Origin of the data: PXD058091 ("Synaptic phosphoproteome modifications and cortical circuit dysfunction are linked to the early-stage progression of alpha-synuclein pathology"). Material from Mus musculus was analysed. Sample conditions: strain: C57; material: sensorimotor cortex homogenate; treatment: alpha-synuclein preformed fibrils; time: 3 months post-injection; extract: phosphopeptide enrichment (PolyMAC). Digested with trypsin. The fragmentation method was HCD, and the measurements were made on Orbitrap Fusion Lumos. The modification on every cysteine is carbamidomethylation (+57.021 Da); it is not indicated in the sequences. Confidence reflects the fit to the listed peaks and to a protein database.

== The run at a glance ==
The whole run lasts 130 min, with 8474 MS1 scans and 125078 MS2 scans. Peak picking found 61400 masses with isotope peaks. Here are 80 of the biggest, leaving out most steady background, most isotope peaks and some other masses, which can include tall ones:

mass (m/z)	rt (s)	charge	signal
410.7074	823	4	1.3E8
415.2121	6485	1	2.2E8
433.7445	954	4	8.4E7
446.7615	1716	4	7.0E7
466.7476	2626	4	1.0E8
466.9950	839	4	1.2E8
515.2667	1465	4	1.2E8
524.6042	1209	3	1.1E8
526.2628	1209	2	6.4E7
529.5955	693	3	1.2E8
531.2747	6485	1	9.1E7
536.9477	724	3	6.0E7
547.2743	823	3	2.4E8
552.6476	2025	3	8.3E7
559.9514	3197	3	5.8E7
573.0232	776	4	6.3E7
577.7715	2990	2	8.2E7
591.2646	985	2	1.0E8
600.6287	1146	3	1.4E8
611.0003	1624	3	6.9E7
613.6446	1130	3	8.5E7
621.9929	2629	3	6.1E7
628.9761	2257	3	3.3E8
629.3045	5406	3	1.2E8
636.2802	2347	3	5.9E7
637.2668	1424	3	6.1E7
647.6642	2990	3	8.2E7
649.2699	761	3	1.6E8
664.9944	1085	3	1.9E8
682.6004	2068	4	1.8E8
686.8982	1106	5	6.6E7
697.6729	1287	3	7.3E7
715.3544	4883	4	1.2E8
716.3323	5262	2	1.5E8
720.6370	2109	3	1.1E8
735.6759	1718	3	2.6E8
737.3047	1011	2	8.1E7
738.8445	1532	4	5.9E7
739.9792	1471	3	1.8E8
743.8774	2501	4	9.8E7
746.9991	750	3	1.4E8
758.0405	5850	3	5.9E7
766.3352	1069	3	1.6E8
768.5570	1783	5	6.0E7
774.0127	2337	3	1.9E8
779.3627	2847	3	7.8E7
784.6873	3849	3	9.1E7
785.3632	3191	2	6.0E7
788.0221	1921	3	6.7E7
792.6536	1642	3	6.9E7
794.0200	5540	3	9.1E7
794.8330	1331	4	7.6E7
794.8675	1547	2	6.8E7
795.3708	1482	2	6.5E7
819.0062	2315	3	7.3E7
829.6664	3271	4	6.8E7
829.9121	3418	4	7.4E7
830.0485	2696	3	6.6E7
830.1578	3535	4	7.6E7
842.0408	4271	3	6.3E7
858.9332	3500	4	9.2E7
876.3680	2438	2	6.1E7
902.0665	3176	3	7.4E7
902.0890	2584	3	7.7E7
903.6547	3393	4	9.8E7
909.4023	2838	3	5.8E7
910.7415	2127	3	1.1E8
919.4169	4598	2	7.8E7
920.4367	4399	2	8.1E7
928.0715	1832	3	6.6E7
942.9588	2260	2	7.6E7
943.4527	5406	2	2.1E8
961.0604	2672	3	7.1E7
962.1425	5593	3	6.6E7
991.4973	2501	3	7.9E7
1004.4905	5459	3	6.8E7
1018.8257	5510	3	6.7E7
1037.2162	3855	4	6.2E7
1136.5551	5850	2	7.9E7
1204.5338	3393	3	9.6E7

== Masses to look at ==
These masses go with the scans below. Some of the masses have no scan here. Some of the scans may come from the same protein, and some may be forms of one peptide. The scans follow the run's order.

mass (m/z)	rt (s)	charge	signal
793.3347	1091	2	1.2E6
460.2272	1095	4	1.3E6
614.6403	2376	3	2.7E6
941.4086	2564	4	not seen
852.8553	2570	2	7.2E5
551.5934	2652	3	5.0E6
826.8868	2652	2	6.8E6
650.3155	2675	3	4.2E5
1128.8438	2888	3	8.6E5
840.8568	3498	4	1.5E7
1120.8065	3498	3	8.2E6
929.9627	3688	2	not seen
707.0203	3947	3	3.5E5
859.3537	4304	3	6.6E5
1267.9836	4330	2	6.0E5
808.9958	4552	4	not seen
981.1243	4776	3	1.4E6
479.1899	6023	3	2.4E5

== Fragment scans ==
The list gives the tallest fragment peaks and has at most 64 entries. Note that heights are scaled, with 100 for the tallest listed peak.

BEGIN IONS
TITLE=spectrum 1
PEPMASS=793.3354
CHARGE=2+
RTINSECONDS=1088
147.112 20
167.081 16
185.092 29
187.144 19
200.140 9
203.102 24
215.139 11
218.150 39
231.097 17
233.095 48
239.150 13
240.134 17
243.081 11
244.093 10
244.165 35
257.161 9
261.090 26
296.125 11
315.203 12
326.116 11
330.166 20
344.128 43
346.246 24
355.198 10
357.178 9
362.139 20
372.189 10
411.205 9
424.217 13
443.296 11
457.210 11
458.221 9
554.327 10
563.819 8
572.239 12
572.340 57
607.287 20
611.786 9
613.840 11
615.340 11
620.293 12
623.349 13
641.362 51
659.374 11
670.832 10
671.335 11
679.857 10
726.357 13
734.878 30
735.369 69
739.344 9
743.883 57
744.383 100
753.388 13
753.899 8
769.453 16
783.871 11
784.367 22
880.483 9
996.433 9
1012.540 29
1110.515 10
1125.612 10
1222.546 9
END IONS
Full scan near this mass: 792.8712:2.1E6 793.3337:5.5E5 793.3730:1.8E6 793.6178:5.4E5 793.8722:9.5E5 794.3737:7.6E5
Matches:
#1 TETS(ph)EDDLGDKAPK (confidence 45%)
#2 TET(ph)SEDDLGDKAPK (confidence 30%)
#3 T(ph)ETSEDDLGDKAPK (confidence 15%)
These differ only in where the modification sits.
Peak labels (first sequence): {"147.11": "y1", "203.10": "a2", "231.10": "b2", "244.17": "y2", "315.20": "y3", "443.30": "y4", "615.34": "y6"}

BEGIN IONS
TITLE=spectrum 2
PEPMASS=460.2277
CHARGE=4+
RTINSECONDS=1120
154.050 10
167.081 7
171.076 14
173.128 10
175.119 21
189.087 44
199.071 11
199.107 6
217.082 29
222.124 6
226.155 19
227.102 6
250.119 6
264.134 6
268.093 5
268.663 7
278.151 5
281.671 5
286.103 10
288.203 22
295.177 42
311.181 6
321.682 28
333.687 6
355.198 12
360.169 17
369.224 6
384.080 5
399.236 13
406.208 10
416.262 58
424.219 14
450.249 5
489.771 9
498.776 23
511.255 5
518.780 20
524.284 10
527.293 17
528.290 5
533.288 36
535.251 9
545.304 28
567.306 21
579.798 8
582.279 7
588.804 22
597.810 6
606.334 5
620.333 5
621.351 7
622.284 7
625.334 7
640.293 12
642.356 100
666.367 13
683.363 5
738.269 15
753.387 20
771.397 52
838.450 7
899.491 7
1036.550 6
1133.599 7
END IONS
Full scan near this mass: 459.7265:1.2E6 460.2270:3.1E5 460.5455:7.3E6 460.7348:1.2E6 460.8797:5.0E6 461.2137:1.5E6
Matches:
#1 DFVT(ph)ISPVQPEELQR (confidence 30%)
#2 AAPGQQLPES(ph)LRATYR (confidence 10%)
More than one sequence is compatible with the scan.
Peak labels (first sequence): {"175.12": "y1", "399.24": "y3-NH3", "416.26": "y3", "527.29": "y4-H2O", "545.30": "y4", "753.39": "y6-H2O", "771.40": "y6"}

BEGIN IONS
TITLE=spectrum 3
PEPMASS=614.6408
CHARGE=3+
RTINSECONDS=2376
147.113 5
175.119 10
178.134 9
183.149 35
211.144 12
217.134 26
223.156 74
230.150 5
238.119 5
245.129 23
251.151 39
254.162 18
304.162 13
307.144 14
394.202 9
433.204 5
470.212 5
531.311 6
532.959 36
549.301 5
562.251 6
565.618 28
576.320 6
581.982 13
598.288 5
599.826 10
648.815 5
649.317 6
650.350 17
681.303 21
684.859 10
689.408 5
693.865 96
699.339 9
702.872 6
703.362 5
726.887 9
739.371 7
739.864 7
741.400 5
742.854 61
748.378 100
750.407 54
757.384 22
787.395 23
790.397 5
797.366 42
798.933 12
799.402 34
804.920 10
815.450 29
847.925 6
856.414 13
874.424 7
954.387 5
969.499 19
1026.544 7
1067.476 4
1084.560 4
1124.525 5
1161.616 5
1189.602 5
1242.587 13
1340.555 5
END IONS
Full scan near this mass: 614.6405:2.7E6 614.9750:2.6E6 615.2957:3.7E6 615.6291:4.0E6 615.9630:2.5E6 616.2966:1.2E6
Matches:
#1 FPISTTKIS(ph)PKEEER (confidence 99%)
Peak labels: {"175.12": "y1", "183.15": "internal PI-CO", "211.14": "internal PI", "217.13": "a2", "230.15": "internal TK", "245.13": "b2", "304.16": "y2", "394.20": "y6²⁺", "433.20": "y3", "549.30": "y9-H3PO4²⁺", "562.25": "y4", "565.62": "y14³⁺", "581.98": "parent-H3PO4³⁺", "598.29": "y9²⁺", "599.83": "y10-H3PO4²⁺", "648.82": "y10²⁺", "649.32": "y10²⁺ M+1", "650.35": "y11-H3PO4²⁺", "693.87": "y12-H3PO4²⁺", "699.34": "y11²⁺", "742.85": "y12²⁺", "750.41": "y13-H3PO4²⁺", "787.40": "y6", "790.40": "y13-H2O²⁺", "798.93": "y14-H3PO4²⁺", "799.40": "y13²⁺", "847.93": "y14²⁺", "856.41": "y7-H3PO4", "954.39": "y7", "969.50": "y8-H3PO4", "1067.48": "y8"}

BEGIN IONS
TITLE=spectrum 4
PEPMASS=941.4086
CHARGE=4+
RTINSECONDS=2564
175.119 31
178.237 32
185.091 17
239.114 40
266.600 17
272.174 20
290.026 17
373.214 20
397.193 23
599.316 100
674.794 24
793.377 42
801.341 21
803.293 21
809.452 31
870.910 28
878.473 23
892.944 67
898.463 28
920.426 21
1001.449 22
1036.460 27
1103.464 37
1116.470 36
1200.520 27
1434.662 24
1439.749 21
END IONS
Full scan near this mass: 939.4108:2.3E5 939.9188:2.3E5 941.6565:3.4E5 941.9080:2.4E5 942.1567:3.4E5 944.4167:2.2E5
Matches:
#1 HTSSSGAAEGASCSERPAGSLACPSPNCS(ph)PLPETPR (confidence 85%)
Peak labels: {"175.12": "y1", "185.09": "internal PS", "239.11": "b2", "272.17": "y2", "599.32": "y5", "809.45": "y7", "878.47": "y8-H3PO4", "1036.46": "b22²⁺", "1116.47": "b23²⁺"}

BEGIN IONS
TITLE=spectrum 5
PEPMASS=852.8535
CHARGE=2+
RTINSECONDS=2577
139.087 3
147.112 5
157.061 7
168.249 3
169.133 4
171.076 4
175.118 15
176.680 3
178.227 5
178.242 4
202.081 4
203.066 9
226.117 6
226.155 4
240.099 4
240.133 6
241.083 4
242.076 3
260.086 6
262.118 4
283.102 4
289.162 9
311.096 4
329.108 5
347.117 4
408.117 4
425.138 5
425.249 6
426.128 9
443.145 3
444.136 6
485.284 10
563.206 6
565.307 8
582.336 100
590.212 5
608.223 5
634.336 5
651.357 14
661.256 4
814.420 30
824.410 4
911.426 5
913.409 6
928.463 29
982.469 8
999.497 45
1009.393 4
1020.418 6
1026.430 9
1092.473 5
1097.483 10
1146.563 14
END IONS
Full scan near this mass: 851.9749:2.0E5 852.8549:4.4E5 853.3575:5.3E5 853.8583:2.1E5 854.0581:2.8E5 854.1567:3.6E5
Matches:
#1 SDGSNFANYS(ph)PPVNR (confidence 99%)
Peak labels: {"175.12": "y1", "202.08": "internal SN", "203.07": "b2", "242.08": "b3-H2O", "260.09": "b3", "262.12": "internal NF", "289.16": "y2", "329.11": "b4-H2O", "347.12": "b4", "443.15": "b5-H2O", "444.14": "b5-NH3", "485.28": "y4", "565.31": "y5-NH3", "582.34": "y5", "590.21": "b6-H2O", "608.22": "b6", "651.36": "y6-H3PO4", "661.26": "b7-H2O", "814.42": "y7-H3PO4", "928.46": "y8-H3PO4", "999.50": "y9-H3PO4", "1026.43": "y8", "1097.48": "y9", "1146.56": "y10-H3PO4"}

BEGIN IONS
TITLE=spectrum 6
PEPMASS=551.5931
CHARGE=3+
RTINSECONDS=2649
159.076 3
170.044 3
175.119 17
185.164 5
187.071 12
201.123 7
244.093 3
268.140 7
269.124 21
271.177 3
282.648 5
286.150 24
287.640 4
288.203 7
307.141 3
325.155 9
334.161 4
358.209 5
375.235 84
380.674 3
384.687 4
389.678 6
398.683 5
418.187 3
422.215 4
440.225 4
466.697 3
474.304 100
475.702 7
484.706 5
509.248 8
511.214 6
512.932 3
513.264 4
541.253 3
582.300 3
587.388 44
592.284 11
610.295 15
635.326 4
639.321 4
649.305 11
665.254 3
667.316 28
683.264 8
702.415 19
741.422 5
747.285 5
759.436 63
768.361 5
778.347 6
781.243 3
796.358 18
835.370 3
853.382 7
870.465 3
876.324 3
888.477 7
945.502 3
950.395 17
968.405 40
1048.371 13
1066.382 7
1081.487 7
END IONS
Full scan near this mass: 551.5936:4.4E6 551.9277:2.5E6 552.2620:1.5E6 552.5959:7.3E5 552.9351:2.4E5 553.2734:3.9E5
Matches:
#1 ERPGS(ph)TGEGDLVSLR (confidence 90%)
#2 ERPGST(ph)GEGDLVSLR (confidence 5%)
These differ only in where the modification sits.
Peak labels (first sequence): {"159.08": "internal TG", "175.12": "y1", "187.07": "internal GE", "201.12": "internal SL", "244.09": "internal GEG", "268.14": "b2-H2O", "269.12": "b2-NH3", "271.18": "y2-NH3", "286.15": "b2", "288.20": "y2", "334.16": "b7-H3PO4²⁺", "358.21": "y3-NH3", "375.24": "y3", "398.68": "b8-H3PO4²⁺", "422.22": "b4-H2O", "440.23": "b4", "474.30": "y4", "484.71": "b10-H3PO4²⁺", "509.25": "b5-H3PO4", "541.25": "b11-H3PO4²⁺", "587.39": "y5", "610.30": "b6-H3PO4", "635.33": "y13-H3PO4²⁺", "667.32": "b7-H3PO4", "702.42": "y6", "741.42": "y7-H2O", "747.29": "b7-H2O", "759.44": "y7", "796.36": "b8-H3PO4", "853.38": "b9-H3PO4", "870.47": "y8-H2O", "876.32": "b8-H2O", "888.48": "y8", "945.50": "y9", "968.41": "b10-H3PO4", "1048.37": "b10-H2O", "1066.38": "b10", "1081.49": "b11-H3PO4"}

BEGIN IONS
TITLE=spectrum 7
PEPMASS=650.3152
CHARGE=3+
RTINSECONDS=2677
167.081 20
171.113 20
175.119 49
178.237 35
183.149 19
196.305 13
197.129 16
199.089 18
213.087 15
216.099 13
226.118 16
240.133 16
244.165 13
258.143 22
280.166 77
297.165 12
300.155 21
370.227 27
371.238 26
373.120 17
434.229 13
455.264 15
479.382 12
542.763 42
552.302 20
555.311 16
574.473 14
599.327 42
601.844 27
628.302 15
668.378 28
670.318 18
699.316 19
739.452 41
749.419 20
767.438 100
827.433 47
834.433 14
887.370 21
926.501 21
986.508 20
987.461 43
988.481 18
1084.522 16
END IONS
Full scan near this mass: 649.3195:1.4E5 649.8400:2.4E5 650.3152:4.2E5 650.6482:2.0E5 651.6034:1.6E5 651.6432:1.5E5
Matches:
#1 LVRTES(ph)VPCDINNPVR (confidence 60%)
#2 LVRT(ph)ESVPCDINNPVR (confidence 25%)
These differ only in where the modification sits.
Peak labels (first sequence): {"175.12": "y1", "371.24": "y3", "373.12": "internal PCD", "542.76": "y9²⁺", "599.33": "y5", "668.38": "b6-H3PO4", "767.44": "b7-H3PO4", "827.43": "y7", "987.46": "y8", "1084.52": "y9"}

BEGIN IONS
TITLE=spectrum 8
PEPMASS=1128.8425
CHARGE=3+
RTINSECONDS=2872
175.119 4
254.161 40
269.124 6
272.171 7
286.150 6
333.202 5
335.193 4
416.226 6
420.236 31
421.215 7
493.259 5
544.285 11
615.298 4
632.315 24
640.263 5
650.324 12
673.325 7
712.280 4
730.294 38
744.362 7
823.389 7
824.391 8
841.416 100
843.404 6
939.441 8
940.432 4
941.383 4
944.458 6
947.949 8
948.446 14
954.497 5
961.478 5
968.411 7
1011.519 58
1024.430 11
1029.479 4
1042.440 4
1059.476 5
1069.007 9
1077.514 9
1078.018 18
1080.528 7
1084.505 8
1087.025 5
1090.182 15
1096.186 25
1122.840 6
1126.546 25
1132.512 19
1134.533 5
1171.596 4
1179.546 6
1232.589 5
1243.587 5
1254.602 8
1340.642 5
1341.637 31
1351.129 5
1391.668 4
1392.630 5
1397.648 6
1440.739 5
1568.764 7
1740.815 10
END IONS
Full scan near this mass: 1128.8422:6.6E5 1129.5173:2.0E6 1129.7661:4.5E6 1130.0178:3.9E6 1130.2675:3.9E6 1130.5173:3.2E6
Matches:
#1 ERPGS(ph)TGEGDLVSLRENDMKPPDNTDSASTK via the M+1 peak (confidence 50%)
#2 ERPGST(ph)GEGDLVSLRENDMKPPDNTDSASTK via the M+1 peak (confidence 25%)
#3 ERPGST(ph)GEGDLVSLREN(deam)DMKPPDNTDSASTK (confidence 10%)
Peak labels (first sequence): {"269.12": "b2-NH3", "286.15": "b2", "335.19": "y3", "493.26": "y5", "823.39": "y8", "824.39": "y8 M+1", "939.44": "b17²⁺", "947.95": "b18-H3PO4²⁺", "948.45": "b18-H3PO4²⁺ M+1", "968.41": "b10-H3PO4", "1077.51": "b20-H3PO4²⁺", "1078.02": "b20-H3PO4²⁺ M+1", "1122.84": "parent-NH3³⁺", "1132.51": "y11", "1243.59": "y12-NH3", "1391.67": "y13"}

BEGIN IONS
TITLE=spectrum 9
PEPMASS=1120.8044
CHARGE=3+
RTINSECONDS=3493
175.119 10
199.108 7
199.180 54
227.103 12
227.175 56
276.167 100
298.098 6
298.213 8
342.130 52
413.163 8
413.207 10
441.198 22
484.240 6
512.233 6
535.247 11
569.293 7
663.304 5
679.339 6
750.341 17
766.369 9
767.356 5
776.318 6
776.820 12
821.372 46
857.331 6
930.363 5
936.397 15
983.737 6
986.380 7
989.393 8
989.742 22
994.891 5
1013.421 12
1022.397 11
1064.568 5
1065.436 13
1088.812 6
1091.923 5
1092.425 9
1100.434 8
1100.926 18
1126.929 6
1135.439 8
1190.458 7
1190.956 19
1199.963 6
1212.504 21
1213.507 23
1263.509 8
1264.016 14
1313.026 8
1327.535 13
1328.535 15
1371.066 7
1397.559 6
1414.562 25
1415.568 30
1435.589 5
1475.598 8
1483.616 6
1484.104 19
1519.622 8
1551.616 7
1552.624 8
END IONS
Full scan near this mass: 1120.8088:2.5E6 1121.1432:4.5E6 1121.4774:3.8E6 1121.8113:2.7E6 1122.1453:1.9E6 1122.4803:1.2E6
Matches:
#1 LLAPEDVKQS(ph)PDEFCHSDFEDASQGSDTR (confidence 99%)
Peak labels: {"175.12": "y1", "199.11": "internal PE-CO", "199.18": "a2", "227.10": "internal PE", "227.18": "b2", "276.17": "y2", "298.10": "internal CH", "298.21": "b3", "342.13": "internal PED", "413.16": "internal APED", "441.20": "internal PEDV", "535.25": "y5", "569.29": "internal PEDVK", "663.30": "y6", "750.34": "y7", "776.32": "y14²⁺", "821.37": "y8", "936.40": "y9", "1065.44": "y10", "1091.92": "y19-NH3²⁺", "1092.43": "y19-NH3²⁺ M+1", "1100.43": "y19²⁺", "1212.50": "y11", "1213.51": "y11 M+1", "1327.54": "y12", "1328.54": "y12 M+1", "1397.56": "y13-NH3", "1414.56": "y13", "1415.57": "y13 M+1", "1551.62": "y14", "1552.62": "y14 M+1"}

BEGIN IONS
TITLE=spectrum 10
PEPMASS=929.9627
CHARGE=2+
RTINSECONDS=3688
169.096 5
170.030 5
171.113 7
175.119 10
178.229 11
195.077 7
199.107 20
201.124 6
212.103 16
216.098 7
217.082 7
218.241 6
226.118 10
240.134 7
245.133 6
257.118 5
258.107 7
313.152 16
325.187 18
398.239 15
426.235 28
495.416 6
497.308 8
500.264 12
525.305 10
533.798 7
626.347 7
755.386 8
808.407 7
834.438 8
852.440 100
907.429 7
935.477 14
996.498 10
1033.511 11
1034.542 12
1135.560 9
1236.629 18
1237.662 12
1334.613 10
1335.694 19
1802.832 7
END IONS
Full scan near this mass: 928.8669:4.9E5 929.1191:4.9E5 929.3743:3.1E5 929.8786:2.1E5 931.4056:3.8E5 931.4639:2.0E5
Matches:
#1 TPNIVTTVT(ph)PPGTPPMR (confidence 99%)
Peak labels: {"171.11": "a2", "175.12": "y1", "199.11": "b2", "201.12": "internal VT", "212.10": "internal PN", "313.15": "b3", "325.19": "internal PNI", "398.24": "a4", "426.24": "b4", "497.31": "a5", "500.26": "y4", "525.31": "b5", "626.35": "b6", "755.39": "y7", "834.44": "y8-H2O", "852.44": "y8", "935.48": "y9-H3PO4", "1034.54": "y10-H3PO4", "1236.63": "y12-H3PO4", "1334.61": "y12", "1335.69": "y13-H3PO4"}

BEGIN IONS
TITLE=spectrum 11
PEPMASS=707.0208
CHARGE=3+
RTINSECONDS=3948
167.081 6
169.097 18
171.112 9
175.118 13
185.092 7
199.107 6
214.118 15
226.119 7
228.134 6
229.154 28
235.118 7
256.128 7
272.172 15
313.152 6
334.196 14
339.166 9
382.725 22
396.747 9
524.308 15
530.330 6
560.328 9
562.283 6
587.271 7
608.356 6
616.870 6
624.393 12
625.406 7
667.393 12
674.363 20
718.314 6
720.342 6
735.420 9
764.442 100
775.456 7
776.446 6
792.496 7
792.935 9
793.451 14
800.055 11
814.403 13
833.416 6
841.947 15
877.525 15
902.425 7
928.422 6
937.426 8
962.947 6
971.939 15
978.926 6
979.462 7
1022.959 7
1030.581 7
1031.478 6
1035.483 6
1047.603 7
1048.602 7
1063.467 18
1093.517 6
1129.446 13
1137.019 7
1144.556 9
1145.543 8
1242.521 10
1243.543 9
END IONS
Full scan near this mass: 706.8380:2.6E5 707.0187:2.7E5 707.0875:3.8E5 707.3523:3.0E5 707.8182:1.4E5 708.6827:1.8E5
Matches:
#1 KDS(ph)LGSDSSTAIIPHELIR (confidence 35%)
#2 KDSLGS(ph)DSSTAIIPHELIR (confidence 20%)
#3 KDSLGSDSS(ph)TAIIPHELIR (confidence 15%)
#4 KDSLGSDS(ph)STAIIPHELIR (confidence 10%)
These differ only in where the modification sits.
Peak labels (first sequence): {"175.12": "y1", "226.12": "b2-H2O", "313.15": "b3-H3PO4", "334.20": "y5²⁺", "382.73": "y6²⁺", "530.33": "y4", "667.39": "y5", "674.36": "parent-H3PO4³⁺", "718.31": "b14-NH3²⁺", "764.44": "y6", "877.53": "y7", "1031.48": "b11-H3PO4", "1129.45": "b11", "1144.56": "b12-H3PO4", "1242.52": "b12"}

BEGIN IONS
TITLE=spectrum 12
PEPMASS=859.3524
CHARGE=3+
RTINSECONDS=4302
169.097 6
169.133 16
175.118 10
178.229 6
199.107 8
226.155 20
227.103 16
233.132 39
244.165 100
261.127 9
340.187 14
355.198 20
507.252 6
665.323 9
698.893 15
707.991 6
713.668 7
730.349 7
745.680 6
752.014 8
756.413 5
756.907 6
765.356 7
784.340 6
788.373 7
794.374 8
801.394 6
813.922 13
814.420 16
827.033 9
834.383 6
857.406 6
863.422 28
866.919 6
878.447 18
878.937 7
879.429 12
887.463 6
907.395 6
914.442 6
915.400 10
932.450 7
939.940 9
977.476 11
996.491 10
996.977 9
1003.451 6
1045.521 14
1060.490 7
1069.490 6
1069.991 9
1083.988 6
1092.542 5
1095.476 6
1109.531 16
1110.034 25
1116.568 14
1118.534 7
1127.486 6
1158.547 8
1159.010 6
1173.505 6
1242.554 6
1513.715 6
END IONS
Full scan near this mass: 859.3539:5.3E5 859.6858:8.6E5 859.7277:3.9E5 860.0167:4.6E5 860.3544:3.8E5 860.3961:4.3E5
Matches:
#1 AGNS(ph)DS(ph)EEDDANERVDLILEPK (confidence 90%)
Peak labels: {"226.16": "y2-H2O", "244.17": "y2", "340.19": "internal LEP", "355.20": "y3-H2O", "698.89": "y12²⁺", "756.41": "y13²⁺", "813.92": "y14²⁺", "814.42": "y14²⁺ M+1", "878.45": "y15²⁺", "977.48": "y17-H3PO4²⁺", "1083.99": "y18²⁺"}

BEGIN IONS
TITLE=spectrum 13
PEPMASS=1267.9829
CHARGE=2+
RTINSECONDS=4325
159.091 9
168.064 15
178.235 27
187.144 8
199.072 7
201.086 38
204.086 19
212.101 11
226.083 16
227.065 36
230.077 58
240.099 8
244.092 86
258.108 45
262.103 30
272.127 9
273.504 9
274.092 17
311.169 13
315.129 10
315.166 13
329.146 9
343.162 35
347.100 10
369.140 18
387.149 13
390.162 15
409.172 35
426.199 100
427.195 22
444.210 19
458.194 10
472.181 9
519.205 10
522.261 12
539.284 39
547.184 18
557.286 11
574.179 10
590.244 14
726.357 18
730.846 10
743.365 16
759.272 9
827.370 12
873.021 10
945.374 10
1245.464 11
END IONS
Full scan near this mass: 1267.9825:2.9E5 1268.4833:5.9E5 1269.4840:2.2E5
Matches:
#1 DNLTLWTSDS(ph)AGEECDAAEGAEN (confidence 50%)
#2 DNLTLWTS(ph)DSAGEECDAAEGAEN (confidence 25%)
#3 DNLTLWT(ph)SDSAGEECDAAEGAEN (confidence 10%)
These differ only in where the modification sits.
Peak labels (first sequence): {"159.09": "imm W", "201.09": "internal AE", "230.08": "b2", "240.10": "internal AGE-H2O", "244.09": "y2-H2O", "258.11": "internal AGE", "262.10": "y2", "272.13": "internal AAE", "315.13": "y3-H2O", "315.17": "a3", "329.15": "internal AAEG", "343.16": "b3", "347.10": "internal CDA", "387.15": "internal AGEE", "390.16": "y4", "426.20": "b4-H2O", "444.21": "b4", "519.21": "y5", "539.28": "b5-H2O", "590.24": "y6", "743.37": "b6", "759.27": "y8-NH3"}

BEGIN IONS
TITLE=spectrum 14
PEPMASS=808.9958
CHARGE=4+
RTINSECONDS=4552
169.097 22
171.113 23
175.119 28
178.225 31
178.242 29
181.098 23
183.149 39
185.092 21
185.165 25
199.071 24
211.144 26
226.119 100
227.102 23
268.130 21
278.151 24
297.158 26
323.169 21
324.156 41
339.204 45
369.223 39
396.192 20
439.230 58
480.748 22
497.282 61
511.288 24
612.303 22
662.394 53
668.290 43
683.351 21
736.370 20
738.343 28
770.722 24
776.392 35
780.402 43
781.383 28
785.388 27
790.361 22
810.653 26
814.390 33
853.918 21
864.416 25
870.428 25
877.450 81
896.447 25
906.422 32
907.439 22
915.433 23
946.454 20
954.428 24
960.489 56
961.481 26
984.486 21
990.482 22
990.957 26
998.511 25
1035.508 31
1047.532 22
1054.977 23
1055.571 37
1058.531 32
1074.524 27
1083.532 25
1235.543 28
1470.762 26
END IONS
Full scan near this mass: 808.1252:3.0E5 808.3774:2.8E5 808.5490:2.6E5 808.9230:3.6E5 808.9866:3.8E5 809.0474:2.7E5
Matches: no reliable match

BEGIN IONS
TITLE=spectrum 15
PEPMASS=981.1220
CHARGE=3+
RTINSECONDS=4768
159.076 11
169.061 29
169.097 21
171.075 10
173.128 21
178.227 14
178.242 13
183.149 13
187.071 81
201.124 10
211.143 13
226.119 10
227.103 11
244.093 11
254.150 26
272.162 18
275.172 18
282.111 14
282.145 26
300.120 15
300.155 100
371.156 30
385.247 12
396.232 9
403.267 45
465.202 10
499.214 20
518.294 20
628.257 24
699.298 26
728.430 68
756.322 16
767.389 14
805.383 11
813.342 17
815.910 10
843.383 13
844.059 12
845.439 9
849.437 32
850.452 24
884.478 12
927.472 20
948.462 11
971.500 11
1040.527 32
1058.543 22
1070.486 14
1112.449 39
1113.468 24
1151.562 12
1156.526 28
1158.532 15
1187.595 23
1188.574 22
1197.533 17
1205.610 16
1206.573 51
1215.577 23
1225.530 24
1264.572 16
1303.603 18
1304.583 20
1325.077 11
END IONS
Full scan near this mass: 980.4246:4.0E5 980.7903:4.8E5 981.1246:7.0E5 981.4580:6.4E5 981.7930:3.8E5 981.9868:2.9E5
Matches:
#1 EGLLPASDQEAGGPSDIFSSSS(ph)PLDKGAK via the M+1 peak (confidence 65%)
#2 EGLLPASDQEAGGPSDIFSSS(ph)SPLDKGAK via the M+1 peak (confidence 15%)
These differ only in where the modification sits.
Peak labels (first sequence): {"159.08": "a2", "169.06": "b2-H2O", "169.10": "internal PA", "183.15": "internal LP-CO", "187.07": "b2", "201.12": "y2-NH3", "211.14": "internal LP", "244.09": "internal DQ", "272.16": "a3", "275.17": "y3", "282.11": "internal PSD-H2O", "282.15": "b3-H2O", "300.12": "internal PSD", "300.16": "b3", "371.16": "internal PASD", "403.27": "y4", "499.21": "internal PASDQ", "518.29": "y5", "628.26": "internal PASDQE", "728.43": "y7", "884.48": "y9-H3PO4", "1058.54": "y11-H3PO4", "1070.49": "y21-H2O²⁺", "1156.53": "y11", "1205.61": "y12-H3PO4", "1215.58": "y25-H3PO4²⁺", "1264.57": "y25²⁺", "1303.60": "y12", "1325.08": "b26-NH3²⁺"}

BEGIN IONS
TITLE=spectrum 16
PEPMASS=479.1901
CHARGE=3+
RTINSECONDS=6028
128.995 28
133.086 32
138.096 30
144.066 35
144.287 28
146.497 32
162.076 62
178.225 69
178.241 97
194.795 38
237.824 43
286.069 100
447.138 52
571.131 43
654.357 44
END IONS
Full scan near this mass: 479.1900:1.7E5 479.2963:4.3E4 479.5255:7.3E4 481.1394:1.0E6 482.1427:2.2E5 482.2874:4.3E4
Matches: no reliable match

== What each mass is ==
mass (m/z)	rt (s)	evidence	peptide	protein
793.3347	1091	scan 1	TETS(ph)EDDLGDKAPK (site uncertain)	Reep2
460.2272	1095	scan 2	DFVT(ph)ISPVQPEELQR (only a guess)	-
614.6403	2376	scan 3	FPISTTKIS(ph)PKEEER	Ppp1r12a
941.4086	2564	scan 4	HTSSSGAAEGASCSERPAGSLACPSPNCS(ph)PLPETPR	Gprin1
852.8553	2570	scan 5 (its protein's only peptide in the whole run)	SDGSNFANYS(ph)PPVNR	Stambpl1 (rests on one peptide)
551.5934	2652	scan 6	ERPGS(ph)TGEGDLVSLR (site uncertain)	Gprin1
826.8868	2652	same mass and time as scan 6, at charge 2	ERPGS(ph)TGEGDLVSLR (site uncertain)	Gprin1
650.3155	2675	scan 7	LVRTES(ph)VPCDINNPVR (site uncertain)	Ksr2
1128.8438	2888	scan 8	ERPGS(ph)TGEGDLVSLRENDMKPPDNTDSASTK via the M+1 peak (modification uncertain)	Gprin1
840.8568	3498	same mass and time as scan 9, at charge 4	LLAPEDVKQS(ph)PDEFCHSDFEDASQGSDTR	Kctd16
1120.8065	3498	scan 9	LLAPEDVKQS(ph)PDEFCHSDFEDASQGSDTR	Kctd16
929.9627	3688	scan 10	TPNIVTTVT(ph)PPGTPPMR	Ksr2
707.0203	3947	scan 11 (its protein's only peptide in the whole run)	KDS(ph)LGSDSSTAIIPHELIR (only a guess)	Sufu, if the peptide is right (rests on one peptide)
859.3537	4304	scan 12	AGNS(ph)DS(ph)EEDDANERVDLILEPK	Washc2
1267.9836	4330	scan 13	DNLTLWTSDS(ph)AGEECDAAEGAEN (site uncertain)	Ywhaq
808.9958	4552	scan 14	unknown	-
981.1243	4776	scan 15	EGLLPASDQEAGGPSDIFSSSS(ph)PLDKGAK via the M+1 peak (site uncertain)	Washc2
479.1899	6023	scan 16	unknown	-

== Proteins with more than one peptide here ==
- Scans 4, 6 and 8: 3 peptides of G protein-regulated inducer of neurite outgrowth 1 (Gprin1, Q3UNH4). These scans cover residues 29-64 and 215-245 of its 932 residues.
- Scans 7 and 10: 2 peptides of Kinase suppressor of Ras 2 (Ksr2, Q3UVC0). These scans cover residues 265-281 and 470-485 of its 951 residues.
- Scans 12 and 15: 2 peptides of WASH complex subunit 2 (Washc2, Q6PGL7). These scans cover residues 154-175 and 762-790 of its 1334 residues.